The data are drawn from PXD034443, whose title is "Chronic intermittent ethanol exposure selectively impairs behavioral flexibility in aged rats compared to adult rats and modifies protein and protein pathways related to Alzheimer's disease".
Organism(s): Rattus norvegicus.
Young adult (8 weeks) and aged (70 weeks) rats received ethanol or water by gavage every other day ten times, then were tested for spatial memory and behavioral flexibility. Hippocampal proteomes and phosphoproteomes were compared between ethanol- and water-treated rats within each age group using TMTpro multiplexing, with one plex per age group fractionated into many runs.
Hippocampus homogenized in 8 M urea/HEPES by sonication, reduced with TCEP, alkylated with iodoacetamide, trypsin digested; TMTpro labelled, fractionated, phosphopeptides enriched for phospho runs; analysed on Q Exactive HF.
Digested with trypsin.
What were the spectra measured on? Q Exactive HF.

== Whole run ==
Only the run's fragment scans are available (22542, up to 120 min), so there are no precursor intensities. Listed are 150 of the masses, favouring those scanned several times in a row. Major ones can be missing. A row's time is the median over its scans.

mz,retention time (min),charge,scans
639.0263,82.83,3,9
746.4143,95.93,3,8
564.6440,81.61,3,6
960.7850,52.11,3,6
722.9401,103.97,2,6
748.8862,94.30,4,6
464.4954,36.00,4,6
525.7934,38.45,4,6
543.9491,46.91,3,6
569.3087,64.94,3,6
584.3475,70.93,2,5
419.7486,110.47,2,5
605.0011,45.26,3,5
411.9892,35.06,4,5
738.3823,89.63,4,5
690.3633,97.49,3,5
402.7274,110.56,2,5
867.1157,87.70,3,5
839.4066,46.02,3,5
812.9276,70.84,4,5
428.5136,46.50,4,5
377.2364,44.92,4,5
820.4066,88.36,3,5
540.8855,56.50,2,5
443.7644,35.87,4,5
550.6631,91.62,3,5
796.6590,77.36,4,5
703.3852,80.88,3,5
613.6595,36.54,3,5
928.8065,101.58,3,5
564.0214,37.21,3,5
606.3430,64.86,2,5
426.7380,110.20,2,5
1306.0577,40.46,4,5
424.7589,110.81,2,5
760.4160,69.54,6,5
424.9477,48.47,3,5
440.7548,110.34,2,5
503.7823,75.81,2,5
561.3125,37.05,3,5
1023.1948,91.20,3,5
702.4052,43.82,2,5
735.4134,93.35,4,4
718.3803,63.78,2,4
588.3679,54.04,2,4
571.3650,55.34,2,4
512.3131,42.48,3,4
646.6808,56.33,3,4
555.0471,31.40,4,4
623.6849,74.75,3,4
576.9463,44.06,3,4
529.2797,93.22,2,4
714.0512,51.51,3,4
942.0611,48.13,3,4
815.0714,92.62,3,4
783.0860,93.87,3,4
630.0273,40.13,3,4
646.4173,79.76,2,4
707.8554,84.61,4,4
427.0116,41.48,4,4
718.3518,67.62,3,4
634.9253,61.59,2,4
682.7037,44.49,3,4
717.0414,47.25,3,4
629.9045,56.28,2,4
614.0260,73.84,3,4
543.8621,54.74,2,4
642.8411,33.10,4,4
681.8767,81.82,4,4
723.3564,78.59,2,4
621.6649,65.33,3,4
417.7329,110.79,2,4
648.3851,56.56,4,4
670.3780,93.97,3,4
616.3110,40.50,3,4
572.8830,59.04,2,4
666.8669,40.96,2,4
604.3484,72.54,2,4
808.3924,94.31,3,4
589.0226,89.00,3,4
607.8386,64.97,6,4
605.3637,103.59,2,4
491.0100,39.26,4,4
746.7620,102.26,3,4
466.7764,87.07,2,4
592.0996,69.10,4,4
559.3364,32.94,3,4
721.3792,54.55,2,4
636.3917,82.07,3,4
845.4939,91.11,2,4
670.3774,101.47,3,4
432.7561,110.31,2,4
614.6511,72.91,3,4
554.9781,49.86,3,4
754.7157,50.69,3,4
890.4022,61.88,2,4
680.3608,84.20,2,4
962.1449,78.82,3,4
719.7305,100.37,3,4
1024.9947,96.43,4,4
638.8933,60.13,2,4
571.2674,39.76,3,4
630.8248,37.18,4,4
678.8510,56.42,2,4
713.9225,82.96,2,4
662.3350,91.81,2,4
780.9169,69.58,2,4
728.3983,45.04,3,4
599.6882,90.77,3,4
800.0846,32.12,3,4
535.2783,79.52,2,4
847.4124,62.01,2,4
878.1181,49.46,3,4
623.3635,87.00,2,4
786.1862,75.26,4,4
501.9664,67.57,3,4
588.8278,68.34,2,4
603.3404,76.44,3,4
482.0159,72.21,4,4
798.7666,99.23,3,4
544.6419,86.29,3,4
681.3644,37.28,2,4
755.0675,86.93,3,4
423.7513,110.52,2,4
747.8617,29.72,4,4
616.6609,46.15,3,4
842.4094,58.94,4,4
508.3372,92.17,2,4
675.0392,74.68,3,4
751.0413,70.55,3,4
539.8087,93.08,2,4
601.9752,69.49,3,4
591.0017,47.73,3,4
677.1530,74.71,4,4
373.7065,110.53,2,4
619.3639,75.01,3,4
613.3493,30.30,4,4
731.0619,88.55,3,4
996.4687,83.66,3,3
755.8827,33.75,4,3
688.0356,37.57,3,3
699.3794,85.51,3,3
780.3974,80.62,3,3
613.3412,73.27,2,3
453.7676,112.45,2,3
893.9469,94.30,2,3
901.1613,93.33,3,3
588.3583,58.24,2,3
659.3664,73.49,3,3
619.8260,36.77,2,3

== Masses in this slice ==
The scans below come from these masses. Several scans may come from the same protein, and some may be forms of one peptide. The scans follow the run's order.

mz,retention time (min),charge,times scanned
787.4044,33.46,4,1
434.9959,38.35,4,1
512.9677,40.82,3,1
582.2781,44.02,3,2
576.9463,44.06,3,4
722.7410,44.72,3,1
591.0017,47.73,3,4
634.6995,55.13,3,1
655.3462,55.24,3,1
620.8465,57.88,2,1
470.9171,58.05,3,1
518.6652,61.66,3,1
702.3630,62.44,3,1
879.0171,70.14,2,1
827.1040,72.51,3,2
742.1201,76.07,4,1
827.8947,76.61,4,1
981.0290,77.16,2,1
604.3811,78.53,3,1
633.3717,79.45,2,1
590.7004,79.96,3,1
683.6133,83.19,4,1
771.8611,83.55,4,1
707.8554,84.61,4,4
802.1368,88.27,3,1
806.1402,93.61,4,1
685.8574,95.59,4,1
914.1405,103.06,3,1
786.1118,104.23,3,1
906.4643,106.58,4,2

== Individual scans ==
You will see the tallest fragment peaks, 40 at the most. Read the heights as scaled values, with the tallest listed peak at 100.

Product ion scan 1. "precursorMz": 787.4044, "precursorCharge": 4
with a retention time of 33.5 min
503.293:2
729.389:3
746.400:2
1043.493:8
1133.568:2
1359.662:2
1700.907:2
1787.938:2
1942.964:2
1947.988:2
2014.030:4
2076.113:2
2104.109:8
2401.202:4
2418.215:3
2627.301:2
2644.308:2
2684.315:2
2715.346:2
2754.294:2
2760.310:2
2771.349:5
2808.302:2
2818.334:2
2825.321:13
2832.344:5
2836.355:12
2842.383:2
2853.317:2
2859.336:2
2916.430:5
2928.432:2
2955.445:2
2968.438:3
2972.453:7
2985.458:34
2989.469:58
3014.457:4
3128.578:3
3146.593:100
Likeliest peptide: (tmtpro)-ASGPEAC(cam)RPESPQK(tmtpro)PGC(cam)PEAVGTR [very high]
Fragment matches: 3146.593 prec, 1043.493 y10, 2104.109 b14, 2771.349 y23, 2014.030 y16, 2401.202 y19, 729.389 y7, 2418.215 b17, 2684.315 y22, 1787.938 y14, 2627.301 y21, 2644.308 b19, 1700.907 y13, 1133.568 b8, 746.400 b5, 2715.346 b20, 2076.113 a14, 2955.445 b23-NH3, 503.293 y5, 1359.662 b10

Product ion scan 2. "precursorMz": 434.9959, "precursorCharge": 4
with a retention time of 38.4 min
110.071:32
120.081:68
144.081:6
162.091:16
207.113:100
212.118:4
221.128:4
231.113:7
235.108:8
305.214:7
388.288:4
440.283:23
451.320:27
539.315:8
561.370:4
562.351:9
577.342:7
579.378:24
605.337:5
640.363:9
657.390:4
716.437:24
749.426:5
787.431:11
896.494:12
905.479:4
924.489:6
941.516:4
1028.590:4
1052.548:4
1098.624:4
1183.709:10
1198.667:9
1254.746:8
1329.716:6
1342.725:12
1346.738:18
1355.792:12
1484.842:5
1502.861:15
Likeliest peptide: (tmtpro)-SFFTAYHQK(tmtpro) [very high]
Fragment matches: 120.081 imm(F), 110.071 imm(H), 451.320 y1, 579.378 y2, 716.437 y3, 787.431 b4, 562.351 y2-NH3, 539.315 b2, 305.214 intact tag, 561.370 y2-H2O

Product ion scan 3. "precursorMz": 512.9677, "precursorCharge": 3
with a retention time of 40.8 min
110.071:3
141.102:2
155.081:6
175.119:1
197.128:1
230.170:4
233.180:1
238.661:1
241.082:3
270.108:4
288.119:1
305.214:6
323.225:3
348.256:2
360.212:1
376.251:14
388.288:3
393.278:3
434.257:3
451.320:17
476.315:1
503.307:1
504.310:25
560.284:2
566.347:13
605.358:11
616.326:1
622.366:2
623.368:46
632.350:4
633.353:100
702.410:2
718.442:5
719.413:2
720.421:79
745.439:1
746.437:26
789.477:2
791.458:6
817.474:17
Likeliest peptide: (tmtpro)-AQEIAPGDK(tmtpro) [very high]
Fragment matches: 633.353 b3, 720.421 y4, 623.368 y3, 746.437 b4, 504.310 b2, 451.320 y1, 817.474 b5, 376.251 b1, 566.347 y2, 605.358 a3, 791.458 y5, 305.214 intact tag, 155.081 internal-PG, 718.442 a4, 270.108 internal-PGD, 702.410 y4-H2O, 789.477 a5, 348.256 a1, 476.315 a2, 616.326 b3-NH3

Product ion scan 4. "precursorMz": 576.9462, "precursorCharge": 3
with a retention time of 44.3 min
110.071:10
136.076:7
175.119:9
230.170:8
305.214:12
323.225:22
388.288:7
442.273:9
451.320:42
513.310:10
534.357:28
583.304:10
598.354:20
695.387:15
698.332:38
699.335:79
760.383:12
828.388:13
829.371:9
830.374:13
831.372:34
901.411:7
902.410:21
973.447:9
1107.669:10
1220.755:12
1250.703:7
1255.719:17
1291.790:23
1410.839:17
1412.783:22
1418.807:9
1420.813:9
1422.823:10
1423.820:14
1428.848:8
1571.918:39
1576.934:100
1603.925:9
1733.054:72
Likeliest peptide: (tmtpro)-YDDMAAC(cam)M(ox)K(tmtpro) [very high]
Fragment matches: 451.320 y1, 698.332 b3, 534.357 y2-CH4SO, 598.354 y2, 305.214 intact tag, 583.304 b2, 829.371 b4, 136.076 imm(Y)

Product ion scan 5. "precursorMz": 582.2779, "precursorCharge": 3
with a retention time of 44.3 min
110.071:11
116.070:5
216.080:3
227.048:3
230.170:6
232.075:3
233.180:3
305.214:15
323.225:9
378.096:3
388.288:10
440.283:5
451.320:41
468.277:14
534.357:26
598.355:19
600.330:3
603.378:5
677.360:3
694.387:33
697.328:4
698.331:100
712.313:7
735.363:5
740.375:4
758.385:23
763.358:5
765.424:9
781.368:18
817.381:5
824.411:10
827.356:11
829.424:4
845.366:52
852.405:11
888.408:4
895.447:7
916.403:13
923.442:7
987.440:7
Compared with scan 4, the neutral mass is about 16.00 Da heavier. Shared peaks include that scan's b3, y1 and y2. Moved by the same mass: that scan's b4 to 845.366.
Likeliest peptide: (tmtpro)-YDDM(ox)AAC(cam)M(ox)K(tmtpro) [very high]
Fragment matches: 698.331 b3, 845.366 b4, 451.320 y1, 694.387 y3-CH4SO, 534.357 y2-CH4SO, 758.385 y3, 598.355 y2, 781.368 b4-CH4SO, 305.214 intact tag, 468.277 b1, 916.403 b5, 852.405 b5-CH4SO, 827.356 b4-H2O, 765.424 y4-CH4SO, 923.442 b6-CH4SO, 987.440 b6, 440.283 a1, 888.408 a5, 740.375 y3-H2O, 829.424 y4, 378.096 internal-DDM(ox), 232.075 internal-AC(cam)

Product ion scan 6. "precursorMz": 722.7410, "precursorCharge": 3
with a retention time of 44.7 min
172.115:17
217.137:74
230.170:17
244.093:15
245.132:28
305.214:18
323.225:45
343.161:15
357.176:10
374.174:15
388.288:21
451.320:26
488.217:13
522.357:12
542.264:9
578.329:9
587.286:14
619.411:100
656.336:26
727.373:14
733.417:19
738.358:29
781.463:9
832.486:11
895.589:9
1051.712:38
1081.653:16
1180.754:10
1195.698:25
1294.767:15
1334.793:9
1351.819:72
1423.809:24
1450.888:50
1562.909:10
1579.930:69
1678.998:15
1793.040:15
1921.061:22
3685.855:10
Likeliest peptide: MLENVEVNGEK(tmtpro)PAK(tmtpro) [very high]
Fragment matches: 619.411 y3, 217.137 a2, 1351.819 y7, 1579.930 y9, 1450.888 y8, 1051.712 y4, 245.132 b2, 451.320 y1, 733.417 internal-NGEK(tmtpro), 305.214 intact tag, 374.174 b3, 1678.998 y10, 1793.040 y11, 244.093 internal-EN, 343.161 internal-ENV, 587.286 b5, 488.217 b4, 522.357 y2, 357.176 internal-LEN, 1562.909 y9-NH3, 1180.754 y5, 781.463 y9-H2O 2+, 1334.793 y7-NH3

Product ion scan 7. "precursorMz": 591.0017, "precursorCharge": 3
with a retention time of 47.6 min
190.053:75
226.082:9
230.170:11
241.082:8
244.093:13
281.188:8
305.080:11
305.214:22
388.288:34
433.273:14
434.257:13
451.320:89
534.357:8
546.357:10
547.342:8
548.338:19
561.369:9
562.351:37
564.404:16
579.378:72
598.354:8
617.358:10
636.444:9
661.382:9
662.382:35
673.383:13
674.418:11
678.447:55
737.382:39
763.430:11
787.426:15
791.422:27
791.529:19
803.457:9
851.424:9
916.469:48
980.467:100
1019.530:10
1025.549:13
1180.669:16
Likeliest peptide: (ac)-M(ox)DK(tmtpro)NELVQK(tmtpro) [very high]
Fragment matches: 980.467 b5, 451.320 y1, 190.053 b1, 579.378 y2, 678.447 y3, 916.469 b5-CH4SO, 737.382 b3, 562.351 y2-NH3, 662.382 internal-DK(tmtpro)N, 791.422 internal-DK(tmtpro)NE, 305.214 intact tag, 548.338 internal-DK(tmtpro), 791.529 y4, 787.426 b4-CH4SO, 244.093 internal-NE, 673.383 b3-CH4SO, 305.080 b2, 851.424 b4, 561.369 y2-H2O, 226.082 internal-NE-H2O, 241.082 b2-CH4SO

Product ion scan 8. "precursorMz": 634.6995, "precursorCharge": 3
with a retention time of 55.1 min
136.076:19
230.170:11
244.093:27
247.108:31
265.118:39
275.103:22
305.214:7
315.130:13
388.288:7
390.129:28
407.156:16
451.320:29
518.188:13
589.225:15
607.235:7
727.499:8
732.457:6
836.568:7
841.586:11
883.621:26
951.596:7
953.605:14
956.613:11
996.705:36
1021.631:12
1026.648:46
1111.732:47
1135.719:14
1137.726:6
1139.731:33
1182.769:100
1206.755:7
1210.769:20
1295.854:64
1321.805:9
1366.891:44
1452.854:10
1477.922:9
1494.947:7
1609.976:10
Likeliest peptide: EYDQALADLK(tmtpro)K(tmtpro) [very high]
Fragment matches: 1182.769 y5, 1295.854 y6, 1111.732 y4, 1366.891 y7, 265.118 a2, 996.705 y3, 451.320 y1, 390.129 b3-H2O, 244.093 internal-DQ, 883.621 y2, 275.103 b2-H2O, 136.076 imm(Y), 407.156 internal-YDQ, 589.225 b5-H2O, 518.188 b4-H2O, 315.130 internal-DQA, 1609.976 y9, 1477.922 y8-NH3, 607.235 b5, 305.214 intact tag, 1494.947 y8, 732.457 internal-ADLK(tmtpro)

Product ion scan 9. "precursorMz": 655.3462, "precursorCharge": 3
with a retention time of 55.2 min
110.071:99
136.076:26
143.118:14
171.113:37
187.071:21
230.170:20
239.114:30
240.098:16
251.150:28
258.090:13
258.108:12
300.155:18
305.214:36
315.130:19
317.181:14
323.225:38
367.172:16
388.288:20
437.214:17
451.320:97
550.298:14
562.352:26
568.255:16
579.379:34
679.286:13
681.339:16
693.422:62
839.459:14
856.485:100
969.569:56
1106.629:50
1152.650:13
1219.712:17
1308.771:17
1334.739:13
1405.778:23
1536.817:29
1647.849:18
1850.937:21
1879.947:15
Likeliest peptide: LGEQMADLHLYNQK(tmtpro) [very high]
Fragment matches: 856.485 y4, 110.071 imm(H), 451.320 y1, 693.422 y3, 969.569 y5, 1106.629 y6, 171.113 b2, 305.214 intact tag, 579.379 y2, 1536.817 y10, 251.150 internal-LH, 562.352 y2-NH3, 136.076 imm(Y), 1405.778 y9, 187.071 internal-GE, 1850.937 y13, 315.130 internal-GEQ, 1647.849 y11-NH3, 300.155 b3, 1219.712 y7, 437.214 internal-ADLH, 240.098 internal-EQ-H2O, 839.459 y4-NH3, 143.118 a2, 1334.739 y8, 258.108 internal-EQ

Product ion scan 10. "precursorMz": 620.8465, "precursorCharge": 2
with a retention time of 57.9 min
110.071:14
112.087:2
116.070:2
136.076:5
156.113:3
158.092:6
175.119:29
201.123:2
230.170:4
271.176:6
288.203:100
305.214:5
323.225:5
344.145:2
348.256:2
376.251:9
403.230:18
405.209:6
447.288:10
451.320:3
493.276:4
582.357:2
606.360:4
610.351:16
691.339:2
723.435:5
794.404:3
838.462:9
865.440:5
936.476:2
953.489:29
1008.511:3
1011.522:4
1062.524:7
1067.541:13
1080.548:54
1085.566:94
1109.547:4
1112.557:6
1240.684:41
Likeliest peptide: (tmtpro)-AAYLDDLR [very high]
Fragment matches: 288.203 y2, 1240.684 prec, 953.489 b6, 175.119 y1, 403.230 y3, 610.351 b3, 447.288 b2, 376.251 b1, 838.462 b5, 271.176 y2-NH3, 158.092 y1-NH3, 865.440 y7, 136.076 imm(Y), 305.214 intact tag, 723.435 b4, 794.404 y6, 344.145 internal-LDD, 112.087 imm(R-NH3), 582.357 a3, 348.256 a1

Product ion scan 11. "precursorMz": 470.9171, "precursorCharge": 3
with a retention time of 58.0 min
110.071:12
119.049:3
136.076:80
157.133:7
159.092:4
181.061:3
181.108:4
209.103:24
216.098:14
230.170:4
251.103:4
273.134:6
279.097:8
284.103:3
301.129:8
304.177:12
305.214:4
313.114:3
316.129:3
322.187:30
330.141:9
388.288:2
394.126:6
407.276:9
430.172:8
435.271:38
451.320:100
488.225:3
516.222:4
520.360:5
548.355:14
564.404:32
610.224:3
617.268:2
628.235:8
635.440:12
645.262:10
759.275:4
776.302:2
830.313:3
Likeliest peptide: SQNWEMAIK(tmtpro) [very high]
Fragment matches: 451.320 y1, 564.404 y2, 216.098 b2, 635.440 y3, 645.262 b5, 330.141 b3, 430.172 internal-NWE, 301.129 internal-NW, 628.235 b5-NH3, 273.134 internal-NW-CO, 305.214 intact tag, 759.275 b6-NH3, 516.222 b4, 159.092 imm(W), 488.225 a4, 316.129 internal-WE, 830.313 b7-NH3, 313.114 b3-NH3, 776.302 b6, 617.268 a5

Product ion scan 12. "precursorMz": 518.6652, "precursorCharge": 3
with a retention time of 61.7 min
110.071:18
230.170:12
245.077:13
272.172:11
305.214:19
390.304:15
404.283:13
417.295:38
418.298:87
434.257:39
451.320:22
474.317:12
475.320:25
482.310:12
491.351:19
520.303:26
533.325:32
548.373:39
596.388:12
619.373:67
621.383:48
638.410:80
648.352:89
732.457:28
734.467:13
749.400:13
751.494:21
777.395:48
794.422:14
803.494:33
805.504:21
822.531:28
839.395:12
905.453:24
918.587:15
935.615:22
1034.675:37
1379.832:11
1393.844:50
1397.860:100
Likeliest peptide: (tmtpro)-GASVLALPLRPR [very high]
Fragment matches: 638.410 y5, 619.373 b4, 621.383 y5-NH3, 1034.675 y9, 803.494 b6, 732.457 b5, 822.531 y7, 520.303 b3, 935.615 y8, 751.494 y6, 805.504 y7-NH3, 305.214 intact tag, 918.587 y8-NH3, 734.467 y6-NH3, 272.172 y2

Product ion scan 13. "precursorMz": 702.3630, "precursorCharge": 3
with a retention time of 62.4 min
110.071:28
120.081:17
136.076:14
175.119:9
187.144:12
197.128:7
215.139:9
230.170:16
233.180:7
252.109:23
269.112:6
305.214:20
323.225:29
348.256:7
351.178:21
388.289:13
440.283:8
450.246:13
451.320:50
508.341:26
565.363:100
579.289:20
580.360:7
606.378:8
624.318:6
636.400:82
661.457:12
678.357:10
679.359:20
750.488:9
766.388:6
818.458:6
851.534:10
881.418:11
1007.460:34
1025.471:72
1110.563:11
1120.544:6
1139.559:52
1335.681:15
Likeliest peptide: (tmtpro)-STLPDMNTTEMEK(tmtpro) [moderate]
Fragment matches: 1139.559 y7-NH3, 451.320 y1, 305.214 intact tag, 606.378 b3, 580.360 y2, 818.458 b5

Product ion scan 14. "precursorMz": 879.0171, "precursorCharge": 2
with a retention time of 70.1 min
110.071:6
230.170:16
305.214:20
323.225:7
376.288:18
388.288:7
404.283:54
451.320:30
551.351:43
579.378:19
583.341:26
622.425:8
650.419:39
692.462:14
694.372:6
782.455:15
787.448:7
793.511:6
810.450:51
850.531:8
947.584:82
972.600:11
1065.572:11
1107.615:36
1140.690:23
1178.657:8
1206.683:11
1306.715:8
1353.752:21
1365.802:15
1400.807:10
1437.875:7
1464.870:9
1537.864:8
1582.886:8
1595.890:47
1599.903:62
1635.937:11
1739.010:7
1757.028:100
Likeliest peptide: (tmtpro)-VFVC(cam)PGTLQK(tmtpro) [very high]
Fragment matches: 1757.028 prec, 947.584 y6, 404.283 b1, 810.450 b4, 551.351 b2, 650.419 b3, 1107.615 y7, 451.320 y1, 1353.752 y9, 305.214 intact tag, 579.378 y2, 376.288 a1, 782.455 a4, 692.462 y3, 1206.683 y8, 1065.572 b7, 622.425 a3, 850.531 y5, 1306.715 b9, 1178.657 b8, 793.511 y4

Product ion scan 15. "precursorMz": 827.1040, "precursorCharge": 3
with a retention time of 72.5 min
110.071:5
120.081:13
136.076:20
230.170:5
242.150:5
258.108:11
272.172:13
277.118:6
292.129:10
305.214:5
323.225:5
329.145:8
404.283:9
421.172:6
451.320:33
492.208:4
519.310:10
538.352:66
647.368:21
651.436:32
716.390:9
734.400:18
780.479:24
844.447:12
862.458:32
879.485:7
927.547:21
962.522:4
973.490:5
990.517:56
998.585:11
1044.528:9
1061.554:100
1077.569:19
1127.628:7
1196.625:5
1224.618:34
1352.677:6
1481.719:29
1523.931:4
Likeliest peptide: (tmtpro)-VDQSQQAYQEAFEISK(tmtpro) [very high]
Fragment matches: 1061.554 b7, 538.352 y2, 990.517 b6, 1224.618 b8, 451.320 y1, 651.436 y3, 862.458 b5, 1481.719 b10, 780.479 y4, 647.368 b3, 927.547 y5, 136.076 imm(Y), 734.400 b4, 120.081 imm(F), 844.447 b5-H2O, 258.108 internal-QE, 998.585 y6, 519.310 b2, 292.129 internal-YQ, 404.283 b1, 716.390 b4-H2O, 1044.528 b7-NH3, 329.145 internal-QEA, 1127.628 y7, 421.172 internal-YQE, 1352.677 b9, 277.118 internal-FE, 305.214 intact tag, 973.490 b6-NH3, 1196.625 a8, 962.522 a6, 492.208 internal-AYQE

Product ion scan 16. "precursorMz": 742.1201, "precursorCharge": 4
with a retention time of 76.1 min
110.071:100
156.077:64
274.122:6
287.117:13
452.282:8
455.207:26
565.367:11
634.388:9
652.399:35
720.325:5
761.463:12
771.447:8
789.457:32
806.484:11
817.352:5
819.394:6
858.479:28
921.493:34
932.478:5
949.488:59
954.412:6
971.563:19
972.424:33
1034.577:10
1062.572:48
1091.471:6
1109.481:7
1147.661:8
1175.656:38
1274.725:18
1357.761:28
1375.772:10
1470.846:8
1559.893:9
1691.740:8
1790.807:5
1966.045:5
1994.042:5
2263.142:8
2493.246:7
Likeliest peptide: (tmtpro)-FLSHC(cam)LLVTLAC(cam)HHPGDFTPAMH [very high]
Fragment matches: 110.071 imm(H), 156.077 y1, 949.488 b5, 1062.572 b6, 1175.656 b7, 652.399 b3, 921.493 a5, 972.424 y9, 789.457 b4, 1357.761 b9-H2O, 455.207 y4, 1274.725 b8, 287.117 y2, 761.463 a4, 565.367 b2, 1375.772 b9, 1034.577 a6, 1559.893 b11, 634.388 b3-H2O, 1691.740 y15, 1147.661 a7, 2263.142 b17, 1470.846 b10-H2O, 771.447 b4-H2O, 452.282 b1, 2493.246 b19-H2O, 1109.481 y10, 1091.471 y10-H2O, 954.412 y9-H2O, 274.122 internal-C(cam)L, 1790.807 y16, 1994.042 b14, 1966.045 a14

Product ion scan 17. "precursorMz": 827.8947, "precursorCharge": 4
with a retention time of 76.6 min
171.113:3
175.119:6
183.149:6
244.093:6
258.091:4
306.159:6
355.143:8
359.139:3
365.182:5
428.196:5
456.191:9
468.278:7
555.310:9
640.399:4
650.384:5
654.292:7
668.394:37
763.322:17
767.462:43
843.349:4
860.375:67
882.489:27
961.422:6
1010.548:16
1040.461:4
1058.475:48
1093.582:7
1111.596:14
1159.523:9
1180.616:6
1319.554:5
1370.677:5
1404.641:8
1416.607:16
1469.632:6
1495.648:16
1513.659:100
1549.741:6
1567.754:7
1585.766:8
Likeliest peptide: (tmtpro)-YSLVDQTSGDQSPLPPC(cam)TPTPPC(cam)AEMR [very high]
Fragment matches: 1513.659 y13, 860.375 y7, 1058.475 y9, 767.462 b4, 668.394 b3, 882.489 b5, 763.322 y6, 1416.607 y12, 1495.648 y13-H2O, 1010.548 b6, 1111.596 b7, 456.191 internal-PPC(cam)T, 555.310 b2, 1159.523 y10, 355.143 internal-PPC(cam), 1585.766 b12, 468.278 b1, 1567.754 b12-H2O, 1093.582 b7-H2O, 654.292 internal-PPC(cam)TPT, 244.093 internal-DQ, 306.159 y2, 175.119 y1, 1180.616 b8-H2O, 961.422 y8, 650.384 b3-H2O, 1370.677 b10, 1319.554 y11, 1040.461 y9-H2O, 843.349 y7-NH3, 258.091 internal-PC(cam), 640.399 a3, 359.139 internal-PC(cam)T

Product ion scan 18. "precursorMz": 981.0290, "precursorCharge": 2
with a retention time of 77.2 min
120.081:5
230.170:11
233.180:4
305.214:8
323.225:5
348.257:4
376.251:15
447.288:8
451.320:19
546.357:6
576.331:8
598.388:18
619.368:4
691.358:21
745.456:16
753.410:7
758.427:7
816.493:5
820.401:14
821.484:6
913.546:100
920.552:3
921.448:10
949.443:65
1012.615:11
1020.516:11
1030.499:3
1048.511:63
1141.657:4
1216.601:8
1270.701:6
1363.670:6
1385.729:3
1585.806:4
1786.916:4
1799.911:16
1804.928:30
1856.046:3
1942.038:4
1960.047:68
Likeliest peptide: (tmtpro)-AAEDEEVPAFFK(tmtpro) [very high]
Fragment matches: 913.546 y5, 949.443 b6, 1048.511 b7, 691.358 b4, 451.320 y1, 598.388 y2, 745.456 y3, 376.251 b1, 820.401 b5, 1012.615 y6, 1020.516 a7, 921.448 a6, 1216.601 b9, 447.288 b2, 305.214 intact tag, 576.331 b3, 1270.701 y8, 1363.670 b10, 120.081 imm(F), 816.493 y4, 348.257 a1, 1141.657 y7, 1585.806 y11, 1385.729 y9, 1030.499 b7-H2O

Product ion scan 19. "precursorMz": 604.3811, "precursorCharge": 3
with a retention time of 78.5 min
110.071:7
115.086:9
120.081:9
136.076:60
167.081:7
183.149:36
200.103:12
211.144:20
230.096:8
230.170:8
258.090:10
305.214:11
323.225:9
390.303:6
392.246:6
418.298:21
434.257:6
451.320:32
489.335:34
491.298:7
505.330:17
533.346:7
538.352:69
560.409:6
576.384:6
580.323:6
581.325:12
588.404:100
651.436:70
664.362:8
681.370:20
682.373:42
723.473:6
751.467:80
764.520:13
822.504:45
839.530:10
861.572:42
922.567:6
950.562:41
Likeliest peptide: (tmtpro)-IAVYAQPIISK(tmtpro) [very high]
Fragment matches: 588.404 b3, 751.467 b4, 651.436 y3, 538.352 y2, 136.076 imm(Y), 822.504 b5, 861.572 y5, 950.562 b6, 183.149 internal-PI-CO, 489.335 b2, 451.320 y1, 418.298 b1, 211.144 internal-PI, 764.520 y4, 200.103 internal-AQ, 305.214 intact tag, 922.567 a6, 723.473 a4, 560.409 a3, 390.303 a1

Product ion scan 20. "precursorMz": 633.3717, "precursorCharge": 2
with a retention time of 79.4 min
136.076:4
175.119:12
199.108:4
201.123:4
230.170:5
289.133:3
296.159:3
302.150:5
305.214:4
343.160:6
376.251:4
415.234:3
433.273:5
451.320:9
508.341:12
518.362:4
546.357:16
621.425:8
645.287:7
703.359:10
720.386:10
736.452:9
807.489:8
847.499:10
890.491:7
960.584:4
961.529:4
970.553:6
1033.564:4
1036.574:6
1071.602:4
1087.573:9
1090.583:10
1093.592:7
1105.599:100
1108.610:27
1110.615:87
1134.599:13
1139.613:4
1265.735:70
Likeliest peptide: (tmtpro)-AGLPFGLMR [very high]
Fragment matches: 1265.735 prec, 546.357 b3, 175.119 y1, 720.386 y6, 847.499 b6, 703.359 y6-NH3, 890.491 y8, 433.273 b2, 305.214 intact tag, 518.362 a3, 376.251 b1, 960.584 b7, 289.133 y2-NH3

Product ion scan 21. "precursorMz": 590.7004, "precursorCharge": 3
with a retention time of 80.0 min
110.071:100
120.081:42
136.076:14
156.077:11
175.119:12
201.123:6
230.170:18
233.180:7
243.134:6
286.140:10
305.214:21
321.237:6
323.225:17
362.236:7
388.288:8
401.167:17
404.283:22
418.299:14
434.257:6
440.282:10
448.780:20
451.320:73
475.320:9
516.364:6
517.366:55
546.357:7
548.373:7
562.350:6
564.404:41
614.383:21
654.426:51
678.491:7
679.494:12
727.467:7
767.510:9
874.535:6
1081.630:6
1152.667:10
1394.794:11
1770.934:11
Likeliest peptide: (tmtpro)-VLHLEFLYK(tmtpro) [very high]
Fragment matches: 110.071 imm(H), 451.320 y1, 517.366 b2, 654.426 b3, 120.081 imm(F), 404.283 b1, 305.214 intact tag, 614.383 y2, 448.780 b5 2+, 136.076 imm(Y), 767.510 b4, 727.467 y3, 243.134 internal-LE, 874.535 y4

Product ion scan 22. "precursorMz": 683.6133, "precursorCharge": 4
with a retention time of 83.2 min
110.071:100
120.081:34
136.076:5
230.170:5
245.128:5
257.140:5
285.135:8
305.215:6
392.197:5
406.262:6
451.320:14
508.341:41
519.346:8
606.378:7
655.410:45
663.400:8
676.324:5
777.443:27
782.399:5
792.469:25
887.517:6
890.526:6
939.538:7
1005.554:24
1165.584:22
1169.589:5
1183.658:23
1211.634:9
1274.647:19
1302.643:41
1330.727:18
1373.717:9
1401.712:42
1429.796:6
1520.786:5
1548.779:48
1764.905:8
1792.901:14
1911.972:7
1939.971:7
Likeliest peptide: (tmtpro)-TLSGNIDC(cam)HVFPFFHFGK(tmtpro) [very high]
Fragment matches: 110.071 imm(H), 1548.779 b11, 655.410 y3, 1401.712 b10, 1302.643 b9, 508.341 y2, 120.081 imm(F), 777.443 b5, 792.469 y4, 1005.554 b7, 1183.658 y7, 1165.584 b8, 1274.647 a9, 1330.727 y8, 1792.901 b13, 451.320 y1, 1373.717 a10, 663.400 b4, 519.346 b2, 1764.905 a13, 285.135 internal-FH, 1939.971 b14, 1911.972 a14, 939.538 y5, 606.378 b3, 890.526 b6, 406.262 b1, 305.215 intact tag, 1429.796 y9, 1520.786 a11, 257.140 internal-FH-CO, 245.128 internal-FP, 676.324 internal-PFFHF, 392.197 internal-FPF

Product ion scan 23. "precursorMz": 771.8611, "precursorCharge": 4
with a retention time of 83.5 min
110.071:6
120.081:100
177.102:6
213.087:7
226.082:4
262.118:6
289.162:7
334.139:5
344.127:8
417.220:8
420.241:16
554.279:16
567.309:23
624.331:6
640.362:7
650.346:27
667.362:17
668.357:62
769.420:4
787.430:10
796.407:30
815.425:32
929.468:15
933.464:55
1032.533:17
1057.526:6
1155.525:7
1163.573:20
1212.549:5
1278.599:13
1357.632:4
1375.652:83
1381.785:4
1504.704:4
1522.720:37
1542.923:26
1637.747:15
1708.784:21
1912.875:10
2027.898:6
Likeliest peptide: (tmtpro)-DFTFNQDGFADFPDMVHELHQGGR [very high]
Fragment matches: 120.081 imm(F), 1375.652 y12, 668.357 b3, 933.464 y8, 1522.720 y13, 815.425 b4, 796.407 y7, 650.346 b3-H2O, 567.309 b2, 1708.784 y15, 1163.573 y10, 1032.533 y9, 667.362 y6, 554.279 y5, 420.241 b1, 929.468 b5, 1637.747 y14, 1278.599 y11, 1912.875 y17, 787.430 a4, 417.220 y4, 344.127 internal-PDM, 213.087 internal-PD, 289.162 y3, 1155.525 b7-NH3, 640.362 a3, 262.118 internal-FN, 110.071 imm(H), 1057.526 b6, 2027.898 y18, 334.139 internal-FAD, 1212.549 b8-NH3, 1504.704 y13-H2O, 1357.632 y12-H2O

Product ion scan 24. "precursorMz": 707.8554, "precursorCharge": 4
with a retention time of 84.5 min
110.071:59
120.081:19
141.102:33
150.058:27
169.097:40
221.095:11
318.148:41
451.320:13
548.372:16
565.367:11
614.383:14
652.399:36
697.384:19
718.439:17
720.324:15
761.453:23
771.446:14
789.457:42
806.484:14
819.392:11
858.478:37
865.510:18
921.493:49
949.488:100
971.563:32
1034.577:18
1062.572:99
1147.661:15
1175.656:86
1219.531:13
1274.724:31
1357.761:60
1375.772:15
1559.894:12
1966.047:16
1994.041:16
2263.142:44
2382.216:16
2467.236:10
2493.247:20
Against scan 16, the neutral mass is about 137.06 Da lighter. The peaks in common include that scan's b5, b6, b7, b8, b9, b11, b14 and b17. Shifted by that mass: that scan's y2 to 150.058 (y1 here), y4 to 318.148 (y3 here).
Likeliest peptide: (tmtpro)-FLSHC(cam)LLVTLAC(cam)HHPGDFTPAM [very high]
Fragment matches: 949.488 b5, 1062.572 b6, 1175.656 b7, 1357.761 b9-H2O, 110.071 imm(H), 921.493 a5, 2263.142 b17, 789.457 b4, 318.148 y3, 169.097 internal-PA, 652.399 b3, 141.102 internal-PA-CO, 1274.724 b8, 150.058 y1, 2493.247 b19-H2O, 120.081 imm(F), 1034.577 a6, 1966.047 a14, 1994.041 b14, 1375.772 b9, 1147.661 a7, 771.446 b4-H2O, 1559.894 b11, 565.367 b2, 221.095 y2

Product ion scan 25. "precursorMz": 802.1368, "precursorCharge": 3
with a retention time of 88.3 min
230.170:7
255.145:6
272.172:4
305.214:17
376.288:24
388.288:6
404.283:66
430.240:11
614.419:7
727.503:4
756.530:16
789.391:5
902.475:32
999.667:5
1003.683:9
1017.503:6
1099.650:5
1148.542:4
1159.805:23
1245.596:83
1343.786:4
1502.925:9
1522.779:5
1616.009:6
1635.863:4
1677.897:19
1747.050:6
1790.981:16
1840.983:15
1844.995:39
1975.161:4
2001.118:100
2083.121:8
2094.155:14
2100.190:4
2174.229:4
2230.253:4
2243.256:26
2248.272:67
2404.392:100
Likeliest peptide: (tmtpro)-VPILK(tmtpro)PMDLMVEASPR [very high]
Fragment matches: 2404.392 prec, 2001.118 y15, 1245.596 y11, 404.283 b1, 902.475 y8, 376.288 a1, 1159.805 b5, 1677.897 y12, 305.214 intact tag, 1790.981 y13, 756.530 internal-PILK(tmtpro), 430.240 y4, 1502.925 b8, 614.419 b3, 255.145 y2-NH3, 1747.050 b10, 1017.503 y9, 1616.009 b9, 789.391 y7, 727.503 b4, 1975.161 b12, 1148.542 y10, 272.172 y2

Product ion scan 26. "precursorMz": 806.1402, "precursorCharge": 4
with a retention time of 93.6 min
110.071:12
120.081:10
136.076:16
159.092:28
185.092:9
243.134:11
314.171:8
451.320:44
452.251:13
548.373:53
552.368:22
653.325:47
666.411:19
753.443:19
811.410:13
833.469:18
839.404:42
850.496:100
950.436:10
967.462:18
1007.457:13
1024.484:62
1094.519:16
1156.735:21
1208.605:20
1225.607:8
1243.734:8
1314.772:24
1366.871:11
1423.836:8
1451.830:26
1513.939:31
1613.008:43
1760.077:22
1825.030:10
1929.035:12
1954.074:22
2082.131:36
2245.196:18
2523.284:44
Likeliest peptide: (tmtpro)-M(ox)SNWQGAIDSC(cam)LEALEMDPSNTK(tmtpro) [very high]
Fragment matches: 850.496 y5, 1024.484 b6, 653.325 b3, 451.320 y1, 839.404 b4, 159.092 imm(W), 552.368 y2, 1208.605 b8, 666.411 y3, 753.443 y4, 967.462 b5, 833.469 y5-NH3, 811.410 a4, 452.251 b1, 243.134 internal-LE, 950.436 b5-NH3, 185.092 internal-PS, 314.171 internal-LEA, 1225.607 y8

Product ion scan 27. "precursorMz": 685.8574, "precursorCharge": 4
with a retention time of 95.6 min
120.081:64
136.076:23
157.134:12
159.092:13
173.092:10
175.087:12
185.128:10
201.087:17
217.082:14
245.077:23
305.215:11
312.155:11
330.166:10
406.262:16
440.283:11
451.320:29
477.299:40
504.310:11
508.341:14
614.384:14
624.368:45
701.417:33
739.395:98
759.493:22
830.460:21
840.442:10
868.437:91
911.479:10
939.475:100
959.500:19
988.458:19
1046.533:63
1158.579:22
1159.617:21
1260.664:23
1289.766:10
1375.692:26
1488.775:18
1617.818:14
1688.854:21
Likeliest peptide: (tmtpro)-TAFDEAIAELDTLSEESYK(tmtpro) [very high]
Fragment matches: 939.475 b6, 739.395 b4, 868.437 b5, 120.081 imm(F), 1046.533 y6, 624.368 b3, 477.299 b2, 701.417 y3, 451.320 y1, 1375.692 y9, 136.076 imm(Y), 245.077 internal-DE, 1260.664 y8, 1688.854 y12, 830.460 y4, 1159.617 y7, 959.500 y5, 1488.775 y10, 201.087 internal-EA, 406.262 b1, 1617.818 y11, 614.384 y2, 217.082 internal-DT, 157.134 internal-AI-CO, 305.215 intact tag, 312.155 internal-LDT-H2O, 173.092 internal-EA-CO, 330.166 internal-LDT, 840.442 a5, 911.479 a6, 185.128 internal-AI

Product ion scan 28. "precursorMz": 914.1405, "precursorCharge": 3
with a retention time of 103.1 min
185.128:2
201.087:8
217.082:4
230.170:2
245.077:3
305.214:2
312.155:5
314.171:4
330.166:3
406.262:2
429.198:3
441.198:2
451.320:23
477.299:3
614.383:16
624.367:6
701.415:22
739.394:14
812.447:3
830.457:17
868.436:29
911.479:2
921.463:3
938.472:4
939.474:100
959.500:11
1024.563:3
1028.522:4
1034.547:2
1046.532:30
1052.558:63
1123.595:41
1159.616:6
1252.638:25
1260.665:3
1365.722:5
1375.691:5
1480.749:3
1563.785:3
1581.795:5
The same neutral mass as scan 27, at another charge, but 7 min later. The peaks in common include scan 27's y2, y3, y4, y5, y6, y7, y8 and y9.
Likeliest peptide: (tmtpro)-TAFDEAIAELDTLSEESYK(tmtpro) [very high]
Fragment matches: 939.474 b6, 1052.558 b7, 1123.595 b8, 1046.532 y6, 868.436 b5, 1252.638 b9, 451.320 y1, 701.415 y3, 830.457 y4, 614.383 y2, 739.394 b4, 959.500 y5, 201.087 internal-EA, 624.367 b3, 1159.616 y7, 1365.722 b10, 1581.795 b12, 1375.691 y9, 312.155 internal-LDT-H2O, 217.082 internal-DT, 314.171 internal-EAI, 1028.522 y6-H2O, 1480.749 b11, 1260.665 y8, 477.299 b2, 812.447 y4-H2O, 1563.785 b12-H2O, 1024.563 a7, 921.463 b6-H2O, 429.198 internal-DEAI, 245.077 internal-DE, 330.166 internal-LDT, 1034.547 b7-H2O, 185.128 internal-AI, 911.479 a6, 305.214 intact tag, 406.262 b1

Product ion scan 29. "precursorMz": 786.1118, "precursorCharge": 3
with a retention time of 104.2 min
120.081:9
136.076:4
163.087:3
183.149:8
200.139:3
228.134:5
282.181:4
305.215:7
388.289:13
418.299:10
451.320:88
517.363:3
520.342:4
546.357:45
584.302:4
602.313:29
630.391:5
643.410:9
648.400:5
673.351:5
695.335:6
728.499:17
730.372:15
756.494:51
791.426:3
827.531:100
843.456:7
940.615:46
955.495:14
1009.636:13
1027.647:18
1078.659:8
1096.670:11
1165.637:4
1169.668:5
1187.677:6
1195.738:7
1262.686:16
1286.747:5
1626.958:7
Likeliest peptide: (tmtpro)-LQPIALSC(cam)VLNIGAC(triox)K(tmtpro) [high]
Fragment matches: 827.531 b5, 451.320 y1, 756.494 b4, 940.615 b6, 546.357 b2, 602.313 y2, 1027.647 b7, 728.499 a4, 730.372 y4, 1009.636 b7-H2O, 418.299 b1, 643.410 b3, 305.215 intact tag, 1626.958 b12, 843.456 y5, 1187.677 b8, 228.134 internal-LN, 673.351 y3, 1286.747 b9, 584.302 y2-H2O, 282.181 internal-PIA, 200.139 internal-LN-CO

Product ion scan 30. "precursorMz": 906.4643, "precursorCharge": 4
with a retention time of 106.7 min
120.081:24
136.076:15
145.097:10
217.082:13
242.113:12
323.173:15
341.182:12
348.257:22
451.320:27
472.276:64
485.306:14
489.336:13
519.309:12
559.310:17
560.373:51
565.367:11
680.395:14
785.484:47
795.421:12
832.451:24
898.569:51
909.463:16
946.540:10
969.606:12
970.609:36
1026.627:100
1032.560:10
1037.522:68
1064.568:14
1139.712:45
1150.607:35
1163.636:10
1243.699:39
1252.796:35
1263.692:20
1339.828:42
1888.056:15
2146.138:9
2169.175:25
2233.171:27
Likeliest peptide: TAFDEAIAELDTLSEESYK(tmtpro)DSTLIM(ox)QLLR [low]
Fragment matches: 1026.627 y9-CH4SO, 2233.171 y16, 2169.175 y16-CH4SO, 120.081 imm(F), 136.076 imm(Y), 1888.056 y13, 1064.568 y15-H2O 2+, 145.097 a2, 2146.138 y15

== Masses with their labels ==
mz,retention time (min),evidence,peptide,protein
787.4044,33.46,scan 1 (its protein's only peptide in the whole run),(tmtpro)-ASGPEAC(cam)RPESPQK(tmtpro)PGC(cam)PEAVGTR,Ccdc88c (rests on one peptide)
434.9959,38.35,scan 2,(tmtpro)-SFFTAYHQK(tmtpro),Fn3k
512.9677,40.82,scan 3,(tmtpro)-AQEIAPGDK(tmtpro),Ppid
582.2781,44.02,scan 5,(tmtpro)-YDDM(ox)AAC(cam)M(ox)K(tmtpro),Ywhaz
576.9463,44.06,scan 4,(tmtpro)-YDDMAAC(cam)M(ox)K(tmtpro),Ywhaz
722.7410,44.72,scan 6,MLENVEVNGEK(tmtpro)PAK(tmtpro),Ppid
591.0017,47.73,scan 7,(ac)-M(ox)DK(tmtpro)NELVQK(tmtpro),Ywhaz
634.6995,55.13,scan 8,EYDQALADLK(tmtpro)K(tmtpro),Ppid
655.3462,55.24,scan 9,LGEQMADLHLYNQK(tmtpro),Fn3k
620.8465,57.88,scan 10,(tmtpro)-AAYLDDLR,Rabggta
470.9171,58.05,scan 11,SQNWEMAIK(tmtpro),Ppid
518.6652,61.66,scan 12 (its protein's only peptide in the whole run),(tmtpro)-GASVLALPLRPR,Riox1 (rests on one peptide)
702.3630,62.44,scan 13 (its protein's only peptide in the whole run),(tmtpro)-STLPDMNTTEMEK(tmtpro) (uncertain),"Tbc1d4, if the peptide is right (rests on one peptide)"
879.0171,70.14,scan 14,(tmtpro)-VFVC(cam)PGTLQK(tmtpro),Adgrl1
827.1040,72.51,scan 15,(tmtpro)-VDQSQQAYQEAFEISK(tmtpro),Ywhaz
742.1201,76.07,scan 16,(tmtpro)-FLSHC(cam)LLVTLAC(cam)HHPGDFTPAMH,Hba1 (or a close relative)
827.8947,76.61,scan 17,(tmtpro)-YSLVDQTSGDQSPLPPC(cam)TPTPPC(cam)AEMR,Ptpn11
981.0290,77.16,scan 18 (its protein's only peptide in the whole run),(tmtpro)-AAEDEEVPAFFK(tmtpro),Dpysl2 (rests on one peptide)
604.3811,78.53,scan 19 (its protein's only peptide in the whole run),(tmtpro)-IAVYAQPIISK(tmtpro),Ryr3 (rests on one peptide)
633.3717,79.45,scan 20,(tmtpro)-AGLPFGLMR,Adgrl1
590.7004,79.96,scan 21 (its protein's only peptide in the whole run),(tmtpro)-VLHLEFLYK(tmtpro),Mindy4 (rests on one peptide)
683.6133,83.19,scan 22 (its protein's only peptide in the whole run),(tmtpro)-TLSGNIDC(cam)HVFPFFHFGK(tmtpro),Cpt1c (rests on one peptide)
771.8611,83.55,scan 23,(tmtpro)-DFTFNQDGFADFPDMVHELHQGGR,Gaa
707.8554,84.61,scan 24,(tmtpro)-FLSHC(cam)LLVTLAC(cam)HHPGDFTPAM,Hba1 (or a close relative)
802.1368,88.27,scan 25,(tmtpro)-VPILK(tmtpro)PMDLMVEASPR,Ppp2r2d
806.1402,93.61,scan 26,(tmtpro)-M(ox)SNWQGAIDSC(cam)LEALEMDPSNTK(tmtpro),Ppid
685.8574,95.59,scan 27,(tmtpro)-TAFDEAIAELDTLSEESYK(tmtpro),Ywhaz
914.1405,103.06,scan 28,(tmtpro)-TAFDEAIAELDTLSEESYK(tmtpro),Ywhaz
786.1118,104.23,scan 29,(tmtpro)-LQPIALSC(cam)VLNIGAC(triox)K(tmtpro),Ppid
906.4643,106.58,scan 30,TAFDEAIAELDTLSEESYK(tmtpro)DSTLIM(ox)QLLR (uncertain),"Ywhaz, if the peptide is right"

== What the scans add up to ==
- Scans 2 and 9: 2 peptides of protein-ribulosamine 3-kinase (Fn3k, D3ZZU8). These scans cover residues 103-116 and 258-266 of its 309 residues.
- Scans 3, 6, 8, 11, 26 and 29: 6 peptides of Peptidyl-prolyl cis-trans isomerase D (Ppid, Q6DGG0). These scans cover residues 161-174, 236-244, 268-283, 286-308 and 322-341 of its 370 residues.
- Scans 4, 5, 7, 15, 27 and 28: 4 peptides of 14-3-3 protein zeta/delta (Ywhaz, P63102). These scans cover residues 1-9, 19-27, 142-157 and 194-212 of its 245 residues. Scan 30 may belong here too.
- Scans 14 and 20: 2 peptides of Adhesion G protein-coupled receptor L1 (Adgrl1, O88917). These scans cover residues 28-36 and 137-146 of its 1515 residues.
- Scans 16 and 24: 2 peptides of Hemoglobin subunit alpha-1/2 (Hba1, P01946). These scans cover residues 101-123 of its 142 residues.